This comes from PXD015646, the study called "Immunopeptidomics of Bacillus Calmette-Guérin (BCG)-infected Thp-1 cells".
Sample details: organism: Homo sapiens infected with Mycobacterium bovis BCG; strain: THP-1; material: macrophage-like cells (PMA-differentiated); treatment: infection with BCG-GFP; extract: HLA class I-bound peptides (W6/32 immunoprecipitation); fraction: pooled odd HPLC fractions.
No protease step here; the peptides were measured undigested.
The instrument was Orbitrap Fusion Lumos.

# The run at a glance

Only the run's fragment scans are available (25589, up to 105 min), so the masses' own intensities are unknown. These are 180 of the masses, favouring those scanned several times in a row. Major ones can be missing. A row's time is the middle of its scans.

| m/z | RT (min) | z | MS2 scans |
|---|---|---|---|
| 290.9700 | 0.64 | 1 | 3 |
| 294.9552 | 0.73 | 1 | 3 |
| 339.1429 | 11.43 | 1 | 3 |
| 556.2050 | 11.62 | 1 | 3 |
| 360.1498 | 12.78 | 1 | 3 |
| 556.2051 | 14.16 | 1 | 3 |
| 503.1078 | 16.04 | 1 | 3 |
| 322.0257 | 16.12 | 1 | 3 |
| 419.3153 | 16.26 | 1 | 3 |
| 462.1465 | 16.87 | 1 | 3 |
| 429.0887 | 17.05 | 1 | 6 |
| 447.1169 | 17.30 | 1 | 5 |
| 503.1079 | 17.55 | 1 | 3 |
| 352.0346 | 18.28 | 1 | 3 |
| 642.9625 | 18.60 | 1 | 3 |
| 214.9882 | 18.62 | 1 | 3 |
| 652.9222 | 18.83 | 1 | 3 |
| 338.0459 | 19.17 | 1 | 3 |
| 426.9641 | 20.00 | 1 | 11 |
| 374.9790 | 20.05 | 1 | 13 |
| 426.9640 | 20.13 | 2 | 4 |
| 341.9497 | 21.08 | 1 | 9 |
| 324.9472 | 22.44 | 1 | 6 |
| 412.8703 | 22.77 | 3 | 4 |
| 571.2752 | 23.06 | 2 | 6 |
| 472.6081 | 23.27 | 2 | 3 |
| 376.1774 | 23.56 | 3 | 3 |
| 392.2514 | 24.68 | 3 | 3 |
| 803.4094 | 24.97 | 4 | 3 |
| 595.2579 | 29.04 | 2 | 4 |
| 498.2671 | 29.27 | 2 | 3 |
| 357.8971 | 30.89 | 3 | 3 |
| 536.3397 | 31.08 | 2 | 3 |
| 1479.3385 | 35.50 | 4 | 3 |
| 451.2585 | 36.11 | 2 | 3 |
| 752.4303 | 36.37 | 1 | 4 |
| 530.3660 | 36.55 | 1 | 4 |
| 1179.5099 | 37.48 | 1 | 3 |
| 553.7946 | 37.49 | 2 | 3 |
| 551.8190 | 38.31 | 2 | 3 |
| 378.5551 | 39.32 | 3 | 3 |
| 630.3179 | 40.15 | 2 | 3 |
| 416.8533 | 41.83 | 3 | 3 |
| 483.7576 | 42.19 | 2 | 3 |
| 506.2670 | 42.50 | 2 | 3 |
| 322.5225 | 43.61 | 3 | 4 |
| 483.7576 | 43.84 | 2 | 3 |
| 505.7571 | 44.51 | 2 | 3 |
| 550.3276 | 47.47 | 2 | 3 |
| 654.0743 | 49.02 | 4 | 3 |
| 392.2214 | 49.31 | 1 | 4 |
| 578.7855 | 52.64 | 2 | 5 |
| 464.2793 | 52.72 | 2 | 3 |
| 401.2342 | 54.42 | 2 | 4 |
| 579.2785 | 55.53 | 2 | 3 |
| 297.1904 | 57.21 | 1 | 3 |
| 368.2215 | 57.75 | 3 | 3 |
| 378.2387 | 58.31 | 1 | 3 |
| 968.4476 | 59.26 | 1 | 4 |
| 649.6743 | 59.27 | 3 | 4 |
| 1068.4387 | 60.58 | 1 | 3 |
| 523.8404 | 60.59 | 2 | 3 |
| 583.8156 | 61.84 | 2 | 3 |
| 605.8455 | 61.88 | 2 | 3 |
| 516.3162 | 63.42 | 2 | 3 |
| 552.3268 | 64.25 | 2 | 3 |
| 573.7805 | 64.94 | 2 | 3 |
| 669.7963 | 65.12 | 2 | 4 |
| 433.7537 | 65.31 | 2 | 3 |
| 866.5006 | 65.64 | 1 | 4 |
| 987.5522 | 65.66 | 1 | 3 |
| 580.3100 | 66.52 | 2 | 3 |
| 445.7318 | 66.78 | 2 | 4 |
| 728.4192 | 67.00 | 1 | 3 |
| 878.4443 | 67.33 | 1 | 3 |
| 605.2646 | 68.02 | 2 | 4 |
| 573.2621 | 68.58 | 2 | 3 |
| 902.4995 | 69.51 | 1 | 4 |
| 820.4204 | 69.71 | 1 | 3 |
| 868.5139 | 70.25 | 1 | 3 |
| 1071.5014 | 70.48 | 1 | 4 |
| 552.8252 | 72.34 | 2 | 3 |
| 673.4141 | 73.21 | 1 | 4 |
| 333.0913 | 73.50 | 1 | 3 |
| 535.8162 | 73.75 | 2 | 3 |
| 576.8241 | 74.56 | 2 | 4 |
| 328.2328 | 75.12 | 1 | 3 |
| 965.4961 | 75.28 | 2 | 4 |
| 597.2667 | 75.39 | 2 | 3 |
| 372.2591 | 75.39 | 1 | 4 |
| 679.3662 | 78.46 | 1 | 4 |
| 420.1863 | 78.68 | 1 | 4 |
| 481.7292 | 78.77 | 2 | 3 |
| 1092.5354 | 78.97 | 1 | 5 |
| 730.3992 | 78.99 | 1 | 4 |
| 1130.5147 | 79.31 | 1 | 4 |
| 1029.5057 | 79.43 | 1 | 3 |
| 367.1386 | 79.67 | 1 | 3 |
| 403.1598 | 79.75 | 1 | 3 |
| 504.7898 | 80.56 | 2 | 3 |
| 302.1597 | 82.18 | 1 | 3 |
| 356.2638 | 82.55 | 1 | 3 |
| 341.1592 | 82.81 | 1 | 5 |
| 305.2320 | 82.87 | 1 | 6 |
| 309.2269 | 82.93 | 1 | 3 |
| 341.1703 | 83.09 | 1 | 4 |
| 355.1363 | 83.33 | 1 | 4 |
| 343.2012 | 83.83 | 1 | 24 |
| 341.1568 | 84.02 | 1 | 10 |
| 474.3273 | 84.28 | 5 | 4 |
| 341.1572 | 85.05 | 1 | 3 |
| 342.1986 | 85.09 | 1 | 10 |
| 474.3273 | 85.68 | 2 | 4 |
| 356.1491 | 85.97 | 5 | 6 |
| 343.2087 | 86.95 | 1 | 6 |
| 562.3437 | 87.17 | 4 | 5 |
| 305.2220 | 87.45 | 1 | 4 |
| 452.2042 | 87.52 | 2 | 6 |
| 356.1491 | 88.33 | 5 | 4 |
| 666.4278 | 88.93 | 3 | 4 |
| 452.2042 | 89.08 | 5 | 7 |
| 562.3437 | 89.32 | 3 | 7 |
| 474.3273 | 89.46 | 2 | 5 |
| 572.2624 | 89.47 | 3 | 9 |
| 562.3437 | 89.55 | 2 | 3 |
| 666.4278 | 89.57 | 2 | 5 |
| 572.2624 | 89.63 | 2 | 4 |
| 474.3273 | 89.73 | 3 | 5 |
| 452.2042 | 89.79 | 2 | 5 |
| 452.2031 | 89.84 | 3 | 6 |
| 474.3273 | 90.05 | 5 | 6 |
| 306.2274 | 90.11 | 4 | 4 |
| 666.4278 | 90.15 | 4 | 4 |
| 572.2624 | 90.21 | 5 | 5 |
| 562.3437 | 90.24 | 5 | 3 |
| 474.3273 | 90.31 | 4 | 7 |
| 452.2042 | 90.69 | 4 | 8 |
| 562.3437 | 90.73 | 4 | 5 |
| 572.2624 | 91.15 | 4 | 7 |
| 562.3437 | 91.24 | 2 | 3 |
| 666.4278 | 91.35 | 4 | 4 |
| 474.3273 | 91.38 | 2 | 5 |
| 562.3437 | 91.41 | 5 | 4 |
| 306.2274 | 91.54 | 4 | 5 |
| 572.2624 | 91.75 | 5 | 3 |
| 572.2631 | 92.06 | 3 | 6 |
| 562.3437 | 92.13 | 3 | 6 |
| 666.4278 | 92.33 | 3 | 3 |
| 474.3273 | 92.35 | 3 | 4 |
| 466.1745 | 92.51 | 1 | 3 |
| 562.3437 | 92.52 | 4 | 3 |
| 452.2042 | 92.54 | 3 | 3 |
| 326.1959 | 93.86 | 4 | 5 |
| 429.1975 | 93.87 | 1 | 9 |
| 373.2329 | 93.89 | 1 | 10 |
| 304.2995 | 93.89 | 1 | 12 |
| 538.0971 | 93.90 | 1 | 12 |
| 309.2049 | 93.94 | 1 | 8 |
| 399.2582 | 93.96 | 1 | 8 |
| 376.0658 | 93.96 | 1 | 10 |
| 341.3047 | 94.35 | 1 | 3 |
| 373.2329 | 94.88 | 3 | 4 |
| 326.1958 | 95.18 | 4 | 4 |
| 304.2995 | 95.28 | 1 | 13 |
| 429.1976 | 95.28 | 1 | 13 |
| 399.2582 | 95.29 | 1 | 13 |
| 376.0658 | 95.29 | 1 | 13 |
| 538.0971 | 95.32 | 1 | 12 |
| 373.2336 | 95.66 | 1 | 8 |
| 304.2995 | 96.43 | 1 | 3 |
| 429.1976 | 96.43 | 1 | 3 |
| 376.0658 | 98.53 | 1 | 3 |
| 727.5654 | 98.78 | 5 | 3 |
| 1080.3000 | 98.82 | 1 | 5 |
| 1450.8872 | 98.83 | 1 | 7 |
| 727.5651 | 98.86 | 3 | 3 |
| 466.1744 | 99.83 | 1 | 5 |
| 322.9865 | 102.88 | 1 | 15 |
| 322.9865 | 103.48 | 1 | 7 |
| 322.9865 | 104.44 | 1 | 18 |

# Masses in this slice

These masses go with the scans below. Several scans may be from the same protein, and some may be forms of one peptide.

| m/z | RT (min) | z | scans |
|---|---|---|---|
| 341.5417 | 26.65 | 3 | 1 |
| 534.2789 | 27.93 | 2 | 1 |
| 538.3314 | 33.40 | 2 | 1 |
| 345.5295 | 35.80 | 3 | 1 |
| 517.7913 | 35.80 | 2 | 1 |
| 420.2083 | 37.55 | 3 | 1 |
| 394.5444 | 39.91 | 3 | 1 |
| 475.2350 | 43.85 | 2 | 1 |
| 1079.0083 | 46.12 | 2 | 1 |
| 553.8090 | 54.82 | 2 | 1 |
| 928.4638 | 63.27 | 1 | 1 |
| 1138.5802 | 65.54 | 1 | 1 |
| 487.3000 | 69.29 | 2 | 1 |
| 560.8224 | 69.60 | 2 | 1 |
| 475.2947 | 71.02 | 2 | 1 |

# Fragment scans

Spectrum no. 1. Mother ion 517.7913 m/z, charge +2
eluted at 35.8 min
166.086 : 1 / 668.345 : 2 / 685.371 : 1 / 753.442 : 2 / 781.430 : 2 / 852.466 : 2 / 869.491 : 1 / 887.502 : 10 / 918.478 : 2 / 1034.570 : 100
Identified fragments:
  166.086 y1
  668.345 b6-NH3
  685.371 b6
  781.430 b7-NH3
  852.466 b8-NH3
  869.491 b8
  918.478 y8-NH3
  1034.570 precursor
Top candidate: VGRSREIAF (strong)
Source protein: Centrosomal protein of 135 kDa (CEP135, Q66GS9, Homo sapiens)

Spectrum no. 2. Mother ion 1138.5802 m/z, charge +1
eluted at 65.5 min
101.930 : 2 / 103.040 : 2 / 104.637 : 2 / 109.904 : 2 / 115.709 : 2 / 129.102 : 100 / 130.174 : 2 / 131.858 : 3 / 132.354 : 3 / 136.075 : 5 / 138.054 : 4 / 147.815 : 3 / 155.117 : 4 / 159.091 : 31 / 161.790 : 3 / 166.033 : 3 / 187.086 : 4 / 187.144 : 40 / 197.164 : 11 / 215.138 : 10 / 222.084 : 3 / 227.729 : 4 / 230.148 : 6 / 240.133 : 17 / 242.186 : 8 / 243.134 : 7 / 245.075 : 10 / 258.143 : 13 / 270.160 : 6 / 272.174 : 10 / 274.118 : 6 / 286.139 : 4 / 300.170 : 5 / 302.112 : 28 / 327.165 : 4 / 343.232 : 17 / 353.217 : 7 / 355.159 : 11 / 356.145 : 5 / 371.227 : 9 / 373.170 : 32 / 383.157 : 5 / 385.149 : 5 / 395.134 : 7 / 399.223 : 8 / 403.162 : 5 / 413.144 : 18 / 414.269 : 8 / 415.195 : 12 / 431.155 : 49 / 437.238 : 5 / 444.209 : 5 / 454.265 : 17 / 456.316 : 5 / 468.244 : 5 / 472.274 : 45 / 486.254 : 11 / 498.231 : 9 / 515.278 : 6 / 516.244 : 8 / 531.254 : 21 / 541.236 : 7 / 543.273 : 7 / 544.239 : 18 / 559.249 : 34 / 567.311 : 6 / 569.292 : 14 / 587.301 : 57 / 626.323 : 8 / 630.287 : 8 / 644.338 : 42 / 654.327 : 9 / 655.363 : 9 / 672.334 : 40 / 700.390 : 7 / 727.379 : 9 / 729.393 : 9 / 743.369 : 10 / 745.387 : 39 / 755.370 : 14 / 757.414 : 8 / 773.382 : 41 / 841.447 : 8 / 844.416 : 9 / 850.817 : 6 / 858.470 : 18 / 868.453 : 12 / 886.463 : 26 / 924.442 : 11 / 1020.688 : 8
Identified fragments:
  136.075 imm. Y
  159.091 imm. W
  187.144 a2
  215.138 b2
  343.232 b3
  353.217 internal LKE-H2O
  355.159 internal KED-H2O
  371.227 internal LKE
  373.170 internal KED
  413.144 internal EDW-H2O
  415.195 internal DWI
  431.155 internal EDW
  454.265 b4-H2O
  472.274 b4
  486.254 internal LKED
  544.239 internal EDWI
  559.249 internal KEDW
  569.292 b5-H2O
  587.301 b5
  745.387 a6
  755.370 b6-H2O
  773.382 b6
  858.470 a7
  868.453 b7-H2O
  886.463 b7
  924.442 y7
Top candidate: TLKEDWIAY (very strong)
Source protein: Mitogen-activated protein kinase kinase kinase kinase 4 (MAP4K4, O95819, Homo sapiens)

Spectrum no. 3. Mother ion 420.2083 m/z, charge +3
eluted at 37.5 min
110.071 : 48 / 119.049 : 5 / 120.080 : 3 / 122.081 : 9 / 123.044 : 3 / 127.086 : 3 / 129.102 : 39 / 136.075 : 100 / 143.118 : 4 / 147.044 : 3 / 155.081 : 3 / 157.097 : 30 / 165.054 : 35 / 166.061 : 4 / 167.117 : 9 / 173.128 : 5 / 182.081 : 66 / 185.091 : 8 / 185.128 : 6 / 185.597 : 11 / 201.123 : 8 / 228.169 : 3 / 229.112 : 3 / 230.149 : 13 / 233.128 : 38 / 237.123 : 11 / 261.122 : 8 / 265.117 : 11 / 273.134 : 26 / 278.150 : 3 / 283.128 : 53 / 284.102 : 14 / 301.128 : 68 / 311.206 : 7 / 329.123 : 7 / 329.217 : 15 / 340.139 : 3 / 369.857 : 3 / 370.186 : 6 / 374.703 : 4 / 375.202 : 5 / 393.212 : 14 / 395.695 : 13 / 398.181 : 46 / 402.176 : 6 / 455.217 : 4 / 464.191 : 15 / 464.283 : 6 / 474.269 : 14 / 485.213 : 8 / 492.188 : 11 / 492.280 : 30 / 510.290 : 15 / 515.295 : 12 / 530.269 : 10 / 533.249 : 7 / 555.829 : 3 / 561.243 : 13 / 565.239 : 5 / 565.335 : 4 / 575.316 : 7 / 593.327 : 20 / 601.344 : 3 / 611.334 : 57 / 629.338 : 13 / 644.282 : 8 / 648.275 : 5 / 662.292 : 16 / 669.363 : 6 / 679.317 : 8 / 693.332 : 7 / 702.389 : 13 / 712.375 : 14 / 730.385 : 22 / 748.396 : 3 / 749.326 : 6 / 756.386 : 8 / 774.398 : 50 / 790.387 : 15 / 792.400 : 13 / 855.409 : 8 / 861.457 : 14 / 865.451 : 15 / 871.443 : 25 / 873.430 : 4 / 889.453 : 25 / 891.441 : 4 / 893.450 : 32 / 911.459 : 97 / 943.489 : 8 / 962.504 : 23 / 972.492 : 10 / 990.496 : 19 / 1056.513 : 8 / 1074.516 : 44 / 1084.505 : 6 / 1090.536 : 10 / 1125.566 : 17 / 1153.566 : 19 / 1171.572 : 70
Identified fragments:
  110.071 imm. H
  136.075 imm. Y
  157.097 a2
  173.128 internal VT-CO
  182.081 y1
  185.091 b2
  201.123 internal VT
  228.169 internal KV
  230.149 internal TK
  233.128 internal PY-CO
  261.122 internal PY
  265.117 y2-H2O
  273.134 internal YH-CO
  283.128 y2
  301.128 internal YH
  311.206 internal TKV-H2O
  329.217 internal TKV
  375.202 internal YTK-H2O
  393.212 internal YTK
  398.181 internal PYH
  402.176 internal HYT
  464.191 internal YHY
  485.213 b4
  492.280 y4-H2O
  510.290 y4
  530.269 b9-H2O^2+
  561.243 internal PYHY
  565.239 internal YHYT
  593.327 y5-H2O
  611.334 y5
  648.275 b5
  662.292 internal PYHYT
  749.326 b6
  756.386 y6-H2O
  774.398 y6
  790.387 internal PYHYTK
  893.450 y7-H2O
  911.459 y7
  1056.513 y8-H2O
  1074.516 y8
  1153.566 y9-H2O
  1171.572 y9
Top candidate: SPYHYTKVTY (very strong)
Source protein: Cytosolic phospholipase A2 beta (PLA2G4B, P0C869, Homo sapiens)

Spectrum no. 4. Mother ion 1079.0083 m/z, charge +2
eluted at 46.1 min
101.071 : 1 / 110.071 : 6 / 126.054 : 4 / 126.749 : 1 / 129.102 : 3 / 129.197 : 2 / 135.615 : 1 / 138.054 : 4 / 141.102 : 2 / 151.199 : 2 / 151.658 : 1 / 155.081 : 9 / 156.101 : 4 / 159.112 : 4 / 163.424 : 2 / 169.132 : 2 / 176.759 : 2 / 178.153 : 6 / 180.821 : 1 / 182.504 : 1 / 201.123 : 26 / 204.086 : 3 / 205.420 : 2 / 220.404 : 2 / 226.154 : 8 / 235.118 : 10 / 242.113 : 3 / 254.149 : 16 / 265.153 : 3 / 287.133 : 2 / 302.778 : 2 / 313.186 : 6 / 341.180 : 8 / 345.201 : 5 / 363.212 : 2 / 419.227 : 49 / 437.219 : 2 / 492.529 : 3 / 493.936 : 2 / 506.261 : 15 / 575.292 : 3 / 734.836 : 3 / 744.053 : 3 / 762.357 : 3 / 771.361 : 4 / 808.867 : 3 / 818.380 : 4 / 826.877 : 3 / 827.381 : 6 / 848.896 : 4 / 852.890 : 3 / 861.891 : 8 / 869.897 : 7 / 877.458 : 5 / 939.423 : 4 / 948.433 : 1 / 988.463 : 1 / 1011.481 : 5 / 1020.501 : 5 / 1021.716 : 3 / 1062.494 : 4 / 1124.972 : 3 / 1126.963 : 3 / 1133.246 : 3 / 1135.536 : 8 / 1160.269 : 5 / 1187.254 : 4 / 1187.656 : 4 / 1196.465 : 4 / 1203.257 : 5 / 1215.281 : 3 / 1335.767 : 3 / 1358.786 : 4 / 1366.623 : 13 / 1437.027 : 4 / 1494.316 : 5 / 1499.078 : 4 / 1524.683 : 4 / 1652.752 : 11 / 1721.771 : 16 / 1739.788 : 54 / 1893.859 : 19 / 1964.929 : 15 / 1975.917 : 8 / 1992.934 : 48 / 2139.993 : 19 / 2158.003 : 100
Identified fragments:
  101.071 imm. Q
  110.071 imm. H
  235.118 b2
  265.153 y2
  345.201 b3-H2O
  363.212 b3
  419.227 y4
  506.261 y5
  575.292 b5
  762.357 b15^2+
  869.897 b17^2+
  1020.501 b10
  1135.536 b11
  1721.771 b17-NH3
Top candidate: HPKPDTTVSGDTETGQSPGVF (strong)
Source protein: EMILIN-2 (EMILIN2, Q9BXX0, Homo sapiens)

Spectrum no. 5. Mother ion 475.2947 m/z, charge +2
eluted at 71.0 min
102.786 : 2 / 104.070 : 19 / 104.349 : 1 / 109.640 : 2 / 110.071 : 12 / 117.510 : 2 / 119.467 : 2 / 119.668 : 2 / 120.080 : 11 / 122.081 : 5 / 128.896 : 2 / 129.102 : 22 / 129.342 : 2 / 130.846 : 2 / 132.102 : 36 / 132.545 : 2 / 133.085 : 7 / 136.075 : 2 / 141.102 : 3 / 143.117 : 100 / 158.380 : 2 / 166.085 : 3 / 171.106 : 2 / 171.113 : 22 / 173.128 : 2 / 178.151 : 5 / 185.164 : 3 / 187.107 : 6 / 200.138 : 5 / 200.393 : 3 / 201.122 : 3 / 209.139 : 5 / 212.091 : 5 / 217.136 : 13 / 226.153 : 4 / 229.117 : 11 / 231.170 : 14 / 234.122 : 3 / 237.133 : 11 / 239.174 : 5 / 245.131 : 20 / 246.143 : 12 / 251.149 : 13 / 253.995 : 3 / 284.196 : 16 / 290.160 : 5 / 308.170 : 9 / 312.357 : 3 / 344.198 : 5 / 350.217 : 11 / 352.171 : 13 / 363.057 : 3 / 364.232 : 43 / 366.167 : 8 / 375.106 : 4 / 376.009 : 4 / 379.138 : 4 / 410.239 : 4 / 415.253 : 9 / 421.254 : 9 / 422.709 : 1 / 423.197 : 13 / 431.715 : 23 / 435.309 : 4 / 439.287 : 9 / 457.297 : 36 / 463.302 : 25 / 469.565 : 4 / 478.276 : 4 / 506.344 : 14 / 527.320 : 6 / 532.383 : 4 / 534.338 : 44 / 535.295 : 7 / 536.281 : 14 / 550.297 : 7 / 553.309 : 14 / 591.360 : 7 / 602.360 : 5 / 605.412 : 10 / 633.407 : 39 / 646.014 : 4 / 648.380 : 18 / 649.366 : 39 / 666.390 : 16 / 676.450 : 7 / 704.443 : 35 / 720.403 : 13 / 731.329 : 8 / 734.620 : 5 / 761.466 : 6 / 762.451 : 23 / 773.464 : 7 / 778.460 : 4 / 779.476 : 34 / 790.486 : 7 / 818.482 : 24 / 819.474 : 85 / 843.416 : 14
Identified fragments:
  110.071 imm. H
  132.102 y1
  143.117 a2
  171.113 b2
  209.139 internal HV-CO
  229.117 y2-NH3
  237.133 internal HV
  246.143 y2
  251.149 internal LH
  284.196 b3
  308.170 internal HVA
  350.217 internal LHV
  364.232 internal LLH
  421.254 internal LHVA
  463.302 internal LLHV
  506.344 a5
  534.338 b5
  536.281 y5-NH3
  553.309 y5
  605.412 a6
  633.407 b6
  649.366 y6-NH3
  666.390 y6
  676.450 a7
  704.443 b7
  762.451 y7-NH3
  779.476 y7
  790.486 a8
  818.482 b8
Top candidate: GLLLHVANL (very strong)
Source protein: Diacylglycerol O-acyltransferase 1 (DGAT1, O75907, Homo sapiens)

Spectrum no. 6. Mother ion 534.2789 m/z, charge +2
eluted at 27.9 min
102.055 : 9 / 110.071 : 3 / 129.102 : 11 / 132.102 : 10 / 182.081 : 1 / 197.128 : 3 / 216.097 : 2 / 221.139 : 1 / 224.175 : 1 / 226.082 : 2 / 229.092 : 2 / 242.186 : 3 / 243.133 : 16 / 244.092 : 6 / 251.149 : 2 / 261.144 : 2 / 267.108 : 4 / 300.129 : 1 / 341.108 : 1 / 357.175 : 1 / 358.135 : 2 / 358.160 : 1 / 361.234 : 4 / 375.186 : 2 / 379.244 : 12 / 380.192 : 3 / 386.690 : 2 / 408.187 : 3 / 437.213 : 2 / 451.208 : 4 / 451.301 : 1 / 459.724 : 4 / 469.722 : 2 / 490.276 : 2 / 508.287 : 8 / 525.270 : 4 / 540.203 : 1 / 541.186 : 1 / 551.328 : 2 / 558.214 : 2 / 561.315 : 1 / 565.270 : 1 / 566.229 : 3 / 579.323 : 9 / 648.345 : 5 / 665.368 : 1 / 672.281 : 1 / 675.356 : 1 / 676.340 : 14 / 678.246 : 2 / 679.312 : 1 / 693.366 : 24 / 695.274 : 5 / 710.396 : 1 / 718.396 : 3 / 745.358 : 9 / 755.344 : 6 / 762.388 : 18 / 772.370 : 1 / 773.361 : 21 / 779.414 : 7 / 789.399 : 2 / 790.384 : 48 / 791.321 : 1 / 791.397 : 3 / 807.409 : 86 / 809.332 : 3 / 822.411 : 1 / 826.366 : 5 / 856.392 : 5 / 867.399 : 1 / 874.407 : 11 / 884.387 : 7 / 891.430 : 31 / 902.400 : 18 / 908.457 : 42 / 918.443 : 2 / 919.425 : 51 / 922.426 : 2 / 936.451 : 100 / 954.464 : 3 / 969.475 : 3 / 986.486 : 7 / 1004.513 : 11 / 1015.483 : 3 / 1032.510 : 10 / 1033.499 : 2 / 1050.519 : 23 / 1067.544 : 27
Identified fragments:
  102.055 imm. E
  110.071 imm. H
  132.102 y1
  216.097 internal NE-CO
  224.175 b2-H2O
  226.082 internal NE-H2O
  229.092 internal NN
  242.186 b2
  243.133 y2-H2O
  244.092 internal NE
  251.149 internal LH
  261.144 y2
  267.108 internal HE
  300.129 internal ANN
  357.175 y3-H2O
  358.135 internal NNE
  358.160 y3-NH3
  361.234 b3-H2O
  375.186 y3
  379.244 b3
  380.192 internal LHE
  459.724 b8-H2O^2+
  490.276 b4-H2O
  508.287 b4
  525.270 precursor-H2O^2+
  551.328 a5
  561.315 b5-H2O
  579.323 b5
  665.368 a6
  672.281 y6-NH3
  675.356 b6-H2O
  676.340 b6-NH3
  693.366 b6
  779.414 a7
  789.399 b7-H2O
  790.384 b7-NH3
  807.409 b7
  826.366 y7
  908.457 a8
  918.443 b8-H2O
  919.425 b8-NH3
  922.426 y8-NH3
  936.451 b8
  1067.544 precursor
Top candidate: KLHEANNEL (very strong)
Source protein: Protein Hook homolog 3 (HOOK3, Q86VS8, Homo sapiens)

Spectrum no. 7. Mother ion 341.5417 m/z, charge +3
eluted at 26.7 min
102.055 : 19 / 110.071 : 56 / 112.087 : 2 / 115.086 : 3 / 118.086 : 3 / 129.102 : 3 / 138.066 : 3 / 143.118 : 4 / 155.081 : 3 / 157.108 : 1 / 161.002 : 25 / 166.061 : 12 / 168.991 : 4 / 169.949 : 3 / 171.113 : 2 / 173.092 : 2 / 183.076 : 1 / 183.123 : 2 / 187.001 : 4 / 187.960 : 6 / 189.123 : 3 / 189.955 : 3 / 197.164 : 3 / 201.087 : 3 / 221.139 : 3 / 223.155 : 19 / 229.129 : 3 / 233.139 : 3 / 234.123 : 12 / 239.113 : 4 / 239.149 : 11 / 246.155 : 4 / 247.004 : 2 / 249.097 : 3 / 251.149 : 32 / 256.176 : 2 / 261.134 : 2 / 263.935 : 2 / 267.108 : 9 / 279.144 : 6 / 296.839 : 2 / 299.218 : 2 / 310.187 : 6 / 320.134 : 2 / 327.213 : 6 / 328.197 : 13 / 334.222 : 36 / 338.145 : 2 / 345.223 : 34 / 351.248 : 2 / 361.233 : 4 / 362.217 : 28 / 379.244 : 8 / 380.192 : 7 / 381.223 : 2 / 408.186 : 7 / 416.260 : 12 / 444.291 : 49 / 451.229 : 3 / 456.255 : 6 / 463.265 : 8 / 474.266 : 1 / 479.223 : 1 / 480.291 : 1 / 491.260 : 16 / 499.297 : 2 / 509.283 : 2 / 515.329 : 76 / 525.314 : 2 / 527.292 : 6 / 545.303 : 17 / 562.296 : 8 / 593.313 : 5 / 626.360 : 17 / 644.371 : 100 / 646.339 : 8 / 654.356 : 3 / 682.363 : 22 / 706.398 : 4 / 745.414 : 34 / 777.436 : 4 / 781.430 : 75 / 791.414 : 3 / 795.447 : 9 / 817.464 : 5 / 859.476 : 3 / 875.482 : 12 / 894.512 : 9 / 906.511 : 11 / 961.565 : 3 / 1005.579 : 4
Identified fragments:
  102.055 imm. E
  110.071 imm. H
  112.087 imm. R-NH3
  118.086 y1
  171.113 y2-H2O
  173.092 internal EA-CO
  183.076 internal EA-H2O
  189.123 y2
  201.087 internal EA
  223.155 internal LH-CO
  239.113 internal HE-CO
  249.097 internal HE-H2O
  251.149 internal LH
  256.176 internal VR
  267.108 internal HE
  320.134 internal HEA-H2O
  327.213 y3-H2O
  328.197 y3-NH3
  338.145 internal HEA
  345.223 y3
  351.248 a3
  361.233 b3-H2O
  362.217 b3-NH3
  379.244 b3
  380.192 internal LHE
  444.291 y4
  451.229 internal LHEA
  456.255 internal EAVR
  491.260 b4-NH3
  515.329 y5
  562.296 b5-NH3
  626.360 y6-H2O
  644.371 y6
  781.430 y7
  817.464 b7-NH3
  894.512 y8
Top candidate: KLHEAVRAV (very strong)
Source protein: Cullin-4A (CUL4A, Q13619, Homo sapiens)

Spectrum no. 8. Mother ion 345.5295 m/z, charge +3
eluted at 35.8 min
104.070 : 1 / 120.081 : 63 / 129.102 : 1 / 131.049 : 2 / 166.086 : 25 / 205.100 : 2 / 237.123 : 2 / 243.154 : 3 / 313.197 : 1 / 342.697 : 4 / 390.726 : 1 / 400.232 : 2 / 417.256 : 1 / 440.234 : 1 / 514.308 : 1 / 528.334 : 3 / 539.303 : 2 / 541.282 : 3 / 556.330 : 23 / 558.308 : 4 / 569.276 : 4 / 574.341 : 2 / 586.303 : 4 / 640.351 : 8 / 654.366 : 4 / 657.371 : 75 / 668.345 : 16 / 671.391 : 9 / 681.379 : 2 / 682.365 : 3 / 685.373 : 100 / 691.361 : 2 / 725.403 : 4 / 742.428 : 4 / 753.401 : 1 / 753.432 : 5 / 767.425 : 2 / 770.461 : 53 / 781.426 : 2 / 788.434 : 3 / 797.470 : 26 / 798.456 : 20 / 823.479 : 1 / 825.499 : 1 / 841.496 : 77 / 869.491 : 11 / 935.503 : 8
Same neutral mass as scan 1, in a different charge state and at about the same time. Shared peaks include scan 1's b6, b8 and y1.
Identified fragments:
  120.081 imm. F
  129.102 a2
  166.086 y1
  237.123 y2
  313.197 b3
  390.726 b7-H2O^2+
  400.232 b4
  528.334 a5
  539.303 b5-NH3
  556.330 b5
  668.345 b6-NH3
  685.373 b6
  770.461 a7
  781.426 b7-NH3
  798.456 b7
  841.496 a8
  869.491 b8
  935.503 y8
Top candidate: VGRSREIAF (very strong)
Source protein: Centrosomal protein of 135 kDa (CEP135, Q66GS9, Homo sapiens)

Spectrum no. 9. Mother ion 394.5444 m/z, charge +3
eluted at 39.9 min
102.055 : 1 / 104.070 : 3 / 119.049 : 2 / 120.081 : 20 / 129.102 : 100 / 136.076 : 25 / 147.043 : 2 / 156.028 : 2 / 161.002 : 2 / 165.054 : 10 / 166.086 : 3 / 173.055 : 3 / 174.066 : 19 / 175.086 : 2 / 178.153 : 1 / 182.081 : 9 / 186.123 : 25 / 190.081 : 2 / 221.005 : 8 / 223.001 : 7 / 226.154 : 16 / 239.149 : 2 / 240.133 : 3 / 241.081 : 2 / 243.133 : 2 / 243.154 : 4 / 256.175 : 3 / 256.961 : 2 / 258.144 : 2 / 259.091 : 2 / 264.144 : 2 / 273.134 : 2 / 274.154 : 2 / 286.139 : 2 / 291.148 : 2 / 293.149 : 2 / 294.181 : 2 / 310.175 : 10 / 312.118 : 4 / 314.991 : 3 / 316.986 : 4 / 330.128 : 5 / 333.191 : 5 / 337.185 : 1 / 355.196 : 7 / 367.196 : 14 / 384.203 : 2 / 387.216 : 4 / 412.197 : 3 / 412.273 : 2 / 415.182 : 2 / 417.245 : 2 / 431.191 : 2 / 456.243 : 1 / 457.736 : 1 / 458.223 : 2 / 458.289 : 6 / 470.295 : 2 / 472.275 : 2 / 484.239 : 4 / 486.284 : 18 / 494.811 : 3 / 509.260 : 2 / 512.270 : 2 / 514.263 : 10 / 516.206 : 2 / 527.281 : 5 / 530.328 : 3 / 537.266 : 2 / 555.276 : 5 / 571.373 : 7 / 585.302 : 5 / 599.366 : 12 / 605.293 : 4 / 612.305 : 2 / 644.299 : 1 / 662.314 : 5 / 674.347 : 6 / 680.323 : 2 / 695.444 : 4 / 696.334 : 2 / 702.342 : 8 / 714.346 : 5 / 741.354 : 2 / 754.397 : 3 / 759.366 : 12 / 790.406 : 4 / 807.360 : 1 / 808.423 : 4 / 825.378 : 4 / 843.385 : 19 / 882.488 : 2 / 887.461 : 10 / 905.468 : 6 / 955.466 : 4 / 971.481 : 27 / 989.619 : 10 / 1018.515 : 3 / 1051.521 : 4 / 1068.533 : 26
Identified fragments:
  102.055 imm. E
  120.081 imm. F
  136.076 imm. Y
  182.081 y1
  310.175 y2
  312.118 internal EEA-H2O
  330.128 internal EEA
  333.191 internal FGK
  337.185 internal PKE-H2O
  355.196 internal PKE
  367.196 y3
  458.223 internal KEEA
  484.239 internal PKEE
  514.263 y4
  555.276 internal PKEEA
  585.302 y5
  696.334 y6-H2O
  702.342 internal PKEEAF
  714.346 y6
  825.378 y7-H2O
  843.385 y7
  971.481 y8
  1068.533 y9
Top candidate: IPKEEAFGKY (very strong)
Source protein: Signal transducer and activator of transcription 3 (STAT3, P40763, Homo sapiens)

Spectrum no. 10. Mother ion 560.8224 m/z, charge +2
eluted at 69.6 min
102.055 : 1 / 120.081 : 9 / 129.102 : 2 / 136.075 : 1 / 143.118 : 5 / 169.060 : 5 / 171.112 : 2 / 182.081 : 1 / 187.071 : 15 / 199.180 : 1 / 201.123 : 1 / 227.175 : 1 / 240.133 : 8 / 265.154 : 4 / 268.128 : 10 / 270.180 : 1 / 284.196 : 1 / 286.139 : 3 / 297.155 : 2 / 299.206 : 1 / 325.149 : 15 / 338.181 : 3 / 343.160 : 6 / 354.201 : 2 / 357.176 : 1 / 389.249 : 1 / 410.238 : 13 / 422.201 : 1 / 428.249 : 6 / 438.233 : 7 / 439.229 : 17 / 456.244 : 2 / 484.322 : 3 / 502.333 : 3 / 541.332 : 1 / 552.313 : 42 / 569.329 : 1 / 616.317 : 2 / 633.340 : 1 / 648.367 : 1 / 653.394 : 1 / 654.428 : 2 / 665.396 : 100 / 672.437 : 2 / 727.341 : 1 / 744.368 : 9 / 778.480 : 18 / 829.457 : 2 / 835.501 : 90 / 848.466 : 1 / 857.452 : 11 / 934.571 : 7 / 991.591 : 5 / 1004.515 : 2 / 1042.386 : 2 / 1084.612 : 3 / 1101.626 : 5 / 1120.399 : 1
Identified fragments:
  102.055 a1
  136.075 imm. Y
  143.118 internal GI-CO
  169.060 b2-H2O
  171.112 internal GI
  182.081 y1
  187.071 b2
  199.180 internal IL-CO
  227.175 internal IL
  268.128 b3-H2O
  270.180 internal VGI
  284.196 internal GIL
  286.139 b3
  325.149 b4-H2O
  338.181 y2
  343.160 b4
  422.201 y3-NH3
  428.249 a5
  438.233 b5-H2O
  439.229 y3
  456.244 b5
  484.322 internal LLTR
  541.332 a6
  552.313 y4
  569.329 b6
  648.367 y5-NH3
  665.396 y5
  778.480 y6
  835.501 y7
  934.571 y8
  991.591 y9
Top candidate: EGVGILLTRY (very strong)
Source protein: Mitochondrial import inner membrane translocase subunit Tim17-B (TIMM17B, O60830, Homo sapiens)

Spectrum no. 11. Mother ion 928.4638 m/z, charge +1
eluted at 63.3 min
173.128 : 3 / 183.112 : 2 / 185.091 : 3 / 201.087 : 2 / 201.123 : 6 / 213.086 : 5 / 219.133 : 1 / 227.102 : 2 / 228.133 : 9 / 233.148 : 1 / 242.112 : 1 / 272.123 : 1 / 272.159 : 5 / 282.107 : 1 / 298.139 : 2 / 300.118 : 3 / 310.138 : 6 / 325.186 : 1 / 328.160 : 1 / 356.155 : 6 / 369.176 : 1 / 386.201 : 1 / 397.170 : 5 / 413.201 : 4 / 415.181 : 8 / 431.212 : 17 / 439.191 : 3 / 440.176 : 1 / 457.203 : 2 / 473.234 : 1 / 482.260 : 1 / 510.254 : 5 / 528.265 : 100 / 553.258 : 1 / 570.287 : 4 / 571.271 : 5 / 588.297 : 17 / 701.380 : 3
Identified fragments:
  173.128 a2
  185.091 internal PD-CO
  201.087 internal AE
  201.123 b2
  213.086 internal PD
  219.133 y2
  227.102 internal EP
  272.159 b3
  282.107 internal PDS-H2O
  298.139 internal AEP
  300.118 internal PDS
  310.138 internal PPD
  397.170 internal PPDS
  413.201 y4-H2O
  431.212 y4
  510.254 y5-H2O
  528.265 y5
Top candidate: SLAEPPDSL (very strong)
Source protein: Tensin-3 (TNS3, Q68CZ2, Homo sapiens)

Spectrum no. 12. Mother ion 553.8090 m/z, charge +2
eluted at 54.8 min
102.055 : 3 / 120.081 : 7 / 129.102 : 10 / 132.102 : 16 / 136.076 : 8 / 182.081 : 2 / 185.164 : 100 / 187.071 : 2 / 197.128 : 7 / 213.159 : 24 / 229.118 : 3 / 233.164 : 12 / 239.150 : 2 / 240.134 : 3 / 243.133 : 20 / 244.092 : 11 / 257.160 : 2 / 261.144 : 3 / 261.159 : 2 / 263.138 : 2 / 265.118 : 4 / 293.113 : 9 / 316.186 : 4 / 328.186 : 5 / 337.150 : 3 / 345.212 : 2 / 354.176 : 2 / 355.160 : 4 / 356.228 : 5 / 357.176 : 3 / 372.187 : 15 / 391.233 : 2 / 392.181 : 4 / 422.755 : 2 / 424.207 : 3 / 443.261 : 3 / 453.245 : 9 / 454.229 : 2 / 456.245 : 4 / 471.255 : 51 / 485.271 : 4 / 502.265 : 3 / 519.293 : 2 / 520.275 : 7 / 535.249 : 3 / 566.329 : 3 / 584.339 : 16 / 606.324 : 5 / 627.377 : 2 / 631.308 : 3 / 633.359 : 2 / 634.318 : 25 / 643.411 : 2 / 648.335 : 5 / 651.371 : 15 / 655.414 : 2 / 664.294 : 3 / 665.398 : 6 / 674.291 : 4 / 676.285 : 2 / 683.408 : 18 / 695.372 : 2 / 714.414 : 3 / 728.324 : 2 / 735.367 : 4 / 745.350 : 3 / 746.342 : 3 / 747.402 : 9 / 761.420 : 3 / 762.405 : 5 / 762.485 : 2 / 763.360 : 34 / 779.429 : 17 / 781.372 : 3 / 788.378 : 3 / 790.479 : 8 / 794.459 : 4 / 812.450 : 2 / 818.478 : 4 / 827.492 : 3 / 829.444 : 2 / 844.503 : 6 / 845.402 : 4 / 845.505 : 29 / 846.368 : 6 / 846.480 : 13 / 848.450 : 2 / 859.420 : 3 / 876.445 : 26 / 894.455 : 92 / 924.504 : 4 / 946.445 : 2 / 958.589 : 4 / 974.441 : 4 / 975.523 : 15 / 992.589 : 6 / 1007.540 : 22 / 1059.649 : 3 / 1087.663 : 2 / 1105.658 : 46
Identified fragments:
  102.055 imm. E
  132.102 y1
  136.076 imm. Y
  185.164 a2
  213.159 b2
  229.118 internal ID
  243.133 y2-H2O
  244.092 internal DQ
  257.160 internal QK
  261.144 y2
  263.138 internal VY
  265.118 internal YE-CO
  293.113 internal YE
  328.186 b3
  356.228 internal QKV
  357.176 internal IDQ
  372.187 internal DQK
  391.233 internal KVY
  392.181 internal VYE
  424.207 y3
  456.245 b4
  471.255 internal DQKV
  485.271 internal IDQK
  519.293 internal QKVY
  520.275 internal KVYE
  566.329 b5-H2O
  584.339 b5
  633.359 y5-H2O
  651.371 y5
  655.414 a6
  665.398 b6-H2O
  683.408 b6
  761.420 y6-H2O
  762.405 y6-NH3
  779.429 y6
  829.444 b7-NH3
  876.445 y7-H2O
  894.455 y7
  1007.540 y8
Top candidate: VIDQKVYEI (very strong)
Source protein: Eukaryotic translation initiation factor 3 subunit L (EIF3L, Q9Y262, Homo sapiens)

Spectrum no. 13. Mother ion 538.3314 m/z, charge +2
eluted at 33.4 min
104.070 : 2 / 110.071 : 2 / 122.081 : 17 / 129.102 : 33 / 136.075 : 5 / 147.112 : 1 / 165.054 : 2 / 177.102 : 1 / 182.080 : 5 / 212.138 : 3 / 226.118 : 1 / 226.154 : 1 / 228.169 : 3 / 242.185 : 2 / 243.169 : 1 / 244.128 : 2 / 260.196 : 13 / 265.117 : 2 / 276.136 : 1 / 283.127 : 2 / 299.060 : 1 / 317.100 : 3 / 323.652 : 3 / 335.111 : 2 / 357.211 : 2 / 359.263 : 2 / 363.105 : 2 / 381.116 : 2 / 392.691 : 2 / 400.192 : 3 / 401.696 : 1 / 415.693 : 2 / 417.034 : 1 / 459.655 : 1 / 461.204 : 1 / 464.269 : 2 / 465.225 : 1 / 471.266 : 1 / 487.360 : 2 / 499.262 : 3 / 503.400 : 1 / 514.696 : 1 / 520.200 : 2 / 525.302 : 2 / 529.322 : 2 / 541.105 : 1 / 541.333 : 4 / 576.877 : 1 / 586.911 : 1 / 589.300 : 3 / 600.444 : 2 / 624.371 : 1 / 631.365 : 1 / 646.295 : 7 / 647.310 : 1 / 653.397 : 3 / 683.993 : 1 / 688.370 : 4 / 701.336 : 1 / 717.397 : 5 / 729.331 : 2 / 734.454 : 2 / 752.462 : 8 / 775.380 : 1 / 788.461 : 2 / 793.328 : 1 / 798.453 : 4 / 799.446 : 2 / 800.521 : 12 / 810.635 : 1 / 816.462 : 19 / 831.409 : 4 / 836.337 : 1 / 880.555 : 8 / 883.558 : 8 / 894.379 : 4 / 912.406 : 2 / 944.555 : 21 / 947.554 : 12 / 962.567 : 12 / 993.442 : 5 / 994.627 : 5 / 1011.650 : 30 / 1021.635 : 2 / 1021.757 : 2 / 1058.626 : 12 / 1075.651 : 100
Identified fragments:
  212.138 b2-CH4SO
  242.185 y2-H2O
  243.169 y2-NH3
  260.196 y2
  276.136 b2
  359.263 y3
  461.204 internal M[Oxidation]AEI
  464.269 b8-NH3^2+
  487.360 y4
  525.302 b5-CH4SO
  529.322 precursor-H2O^2+
  589.300 b5
  600.444 y5
  653.397 b6-CH4SO
  717.397 b6
  752.462 b7-CH4SO
  798.453 b7-H2O
  800.521 y7
  816.462 b7
  880.555 b8-CH4SO
  883.558 y8-CH4SO
  944.555 b8
  947.554 y8
  1075.651 precursor
Top candidate: KM[Oxidation]AEIKVKL (very strong)
Source protein: Condensin complex subunit 3 (NCAPG, Q9BPX3, Homo sapiens)

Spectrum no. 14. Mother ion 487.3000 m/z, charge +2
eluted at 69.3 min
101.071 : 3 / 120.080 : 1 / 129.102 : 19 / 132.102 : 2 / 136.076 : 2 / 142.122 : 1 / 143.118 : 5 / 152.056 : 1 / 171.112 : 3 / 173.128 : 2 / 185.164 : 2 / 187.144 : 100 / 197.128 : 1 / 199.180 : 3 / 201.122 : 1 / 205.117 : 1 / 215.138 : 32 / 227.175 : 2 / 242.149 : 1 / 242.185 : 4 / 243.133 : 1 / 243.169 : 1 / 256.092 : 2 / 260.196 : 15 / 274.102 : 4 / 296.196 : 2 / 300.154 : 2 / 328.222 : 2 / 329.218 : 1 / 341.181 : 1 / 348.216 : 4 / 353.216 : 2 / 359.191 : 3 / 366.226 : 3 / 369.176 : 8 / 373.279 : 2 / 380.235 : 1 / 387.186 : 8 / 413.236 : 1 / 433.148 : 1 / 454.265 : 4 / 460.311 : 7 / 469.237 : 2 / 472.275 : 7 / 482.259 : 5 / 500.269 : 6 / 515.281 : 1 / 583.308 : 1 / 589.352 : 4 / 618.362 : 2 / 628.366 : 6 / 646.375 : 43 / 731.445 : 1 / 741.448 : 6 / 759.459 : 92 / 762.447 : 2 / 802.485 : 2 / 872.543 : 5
Identified fragments:
  132.102 y1
  143.118 internal LG-CO
  171.112 internal LG
  173.128 internal SL-CO
  187.144 a2
  197.128 b2-H2O
  199.180 internal LL-CO
  201.122 internal SL
  215.138 b2
  227.175 internal LL
  242.185 y2-H2O
  243.169 y2-NH3
  256.092 internal GES-H2O
  260.196 y2
  274.102 internal GES
  300.154 internal LGE
  328.222 b3
  329.218 internal SLK
  373.279 y3
  380.235 y7^2+
  387.186 internal LGES
  413.236 b8-NH3^2+
  460.311 y4
  583.308 b6-H2O
  589.352 y5
  628.366 y6-H2O
  646.375 y6
  741.448 y7-H2O
  759.459 y7
  872.543 y8
Top candidate: TLLGESLKL (very strong)
Source protein: TIP41-like protein (TIPRL, O75663, Homo sapiens)

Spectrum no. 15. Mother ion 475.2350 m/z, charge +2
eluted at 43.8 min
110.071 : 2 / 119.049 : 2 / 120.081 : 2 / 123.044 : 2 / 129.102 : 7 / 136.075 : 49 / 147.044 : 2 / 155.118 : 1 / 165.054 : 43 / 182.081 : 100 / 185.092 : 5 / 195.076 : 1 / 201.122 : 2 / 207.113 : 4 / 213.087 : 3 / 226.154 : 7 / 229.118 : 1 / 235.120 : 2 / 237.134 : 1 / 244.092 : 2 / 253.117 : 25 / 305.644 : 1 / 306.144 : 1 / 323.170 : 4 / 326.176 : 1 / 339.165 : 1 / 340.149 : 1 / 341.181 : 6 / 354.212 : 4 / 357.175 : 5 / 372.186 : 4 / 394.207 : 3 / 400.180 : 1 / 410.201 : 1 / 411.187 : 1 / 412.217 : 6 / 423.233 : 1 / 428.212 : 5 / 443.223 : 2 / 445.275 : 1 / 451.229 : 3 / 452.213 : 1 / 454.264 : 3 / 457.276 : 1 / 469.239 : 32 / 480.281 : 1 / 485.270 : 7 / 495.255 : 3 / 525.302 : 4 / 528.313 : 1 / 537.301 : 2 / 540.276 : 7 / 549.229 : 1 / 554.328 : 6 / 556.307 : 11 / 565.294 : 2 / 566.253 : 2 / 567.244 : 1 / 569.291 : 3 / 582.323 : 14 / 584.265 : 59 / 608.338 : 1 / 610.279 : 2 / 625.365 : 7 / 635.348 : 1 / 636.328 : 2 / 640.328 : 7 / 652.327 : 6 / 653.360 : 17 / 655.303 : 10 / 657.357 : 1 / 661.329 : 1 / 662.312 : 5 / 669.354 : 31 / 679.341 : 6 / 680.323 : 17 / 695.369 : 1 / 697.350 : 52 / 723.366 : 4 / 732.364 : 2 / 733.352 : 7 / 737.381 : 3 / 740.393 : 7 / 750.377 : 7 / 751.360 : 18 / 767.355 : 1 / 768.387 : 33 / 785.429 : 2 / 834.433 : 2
Identified fragments:
  136.075 imm. Y
  182.081 y1
  185.092 a2
  195.076 b2-H2O
  201.122 internal DL-CO
  213.087 b2
  226.154 internal PK
  229.118 internal DL
  235.120 b4^2+
  244.092 internal QD
  253.117 y2
  323.170 b3-H2O
  341.181 b3
  354.212 internal PKQ
  357.175 internal QDL
  372.186 internal KQD
  428.212 internal QDLA
  451.229 b4-H2O
  452.213 b4-NH3
  469.239 b4
  485.270 internal KQDL
  566.253 b5-H2O
  567.244 b5-NH3
  582.323 internal PKQDL
  584.265 b5
  653.360 internal PKQDLA
  669.354 a6
  679.341 b6-H2O
  680.323 b6-NH3
  697.350 b6
  737.381 y6
  740.393 a7
  750.377 b7-H2O
  751.360 b7-NH3
  768.387 b7
  834.433 y7
Top candidate: DPKQDLAY (strong)
Source protein: Eukaryotic translation initiation factor 3 subunit L (EIF3L, Q9Y262, Homo sapiens)

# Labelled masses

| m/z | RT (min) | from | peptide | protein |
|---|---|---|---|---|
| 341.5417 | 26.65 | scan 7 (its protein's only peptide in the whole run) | KLHEAVRAV | CUL4A (rests on one peptide) |
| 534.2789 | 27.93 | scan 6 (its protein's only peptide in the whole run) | KLHEANNEL | HOOK3 (rests on one peptide) |
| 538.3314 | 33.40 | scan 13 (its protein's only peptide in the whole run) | KM[Oxidation]AEIKVKL | NCAPG (rests on one peptide) |
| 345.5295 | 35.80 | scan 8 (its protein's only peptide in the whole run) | VGRSREIAF | CEP135 (rests on one peptide) |
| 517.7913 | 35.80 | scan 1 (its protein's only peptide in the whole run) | VGRSREIAF | CEP135 (rests on one peptide) |
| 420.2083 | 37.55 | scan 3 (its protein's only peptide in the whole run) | SPYHYTKVTY | PLA2G4B (rests on one peptide) |
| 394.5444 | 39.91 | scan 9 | IPKEEAFGKY | STAT3 |
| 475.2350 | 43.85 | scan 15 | DPKQDLAY | EIF3L |
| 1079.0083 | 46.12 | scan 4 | HPKPDTTVSGDTETGQSPGVF | EMILIN2 |
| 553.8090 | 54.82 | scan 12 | VIDQKVYEI | EIF3L |
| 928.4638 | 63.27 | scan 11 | SLAEPPDSL | TNS3 |
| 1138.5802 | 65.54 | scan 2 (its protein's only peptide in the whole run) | TLKEDWIAY | MAP4K4 (rests on one peptide) |
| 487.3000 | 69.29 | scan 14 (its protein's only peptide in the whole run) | TLLGESLKL | TIPRL (rests on one peptide) |
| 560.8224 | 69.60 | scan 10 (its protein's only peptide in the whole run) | EGVGILLTRY | TIMM17B (rests on one peptide) |
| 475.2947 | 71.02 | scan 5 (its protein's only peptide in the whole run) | GLLLHVANL | DGAT1 (rests on one peptide) |

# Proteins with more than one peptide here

- Scans 12 and 15: 2 peptides of Eukaryotic translation initiation factor 3 subunit L (EIF3L, Q9Y262, Homo sapiens). These scans cover residues 29-36 and 83-91 of its 564 residues.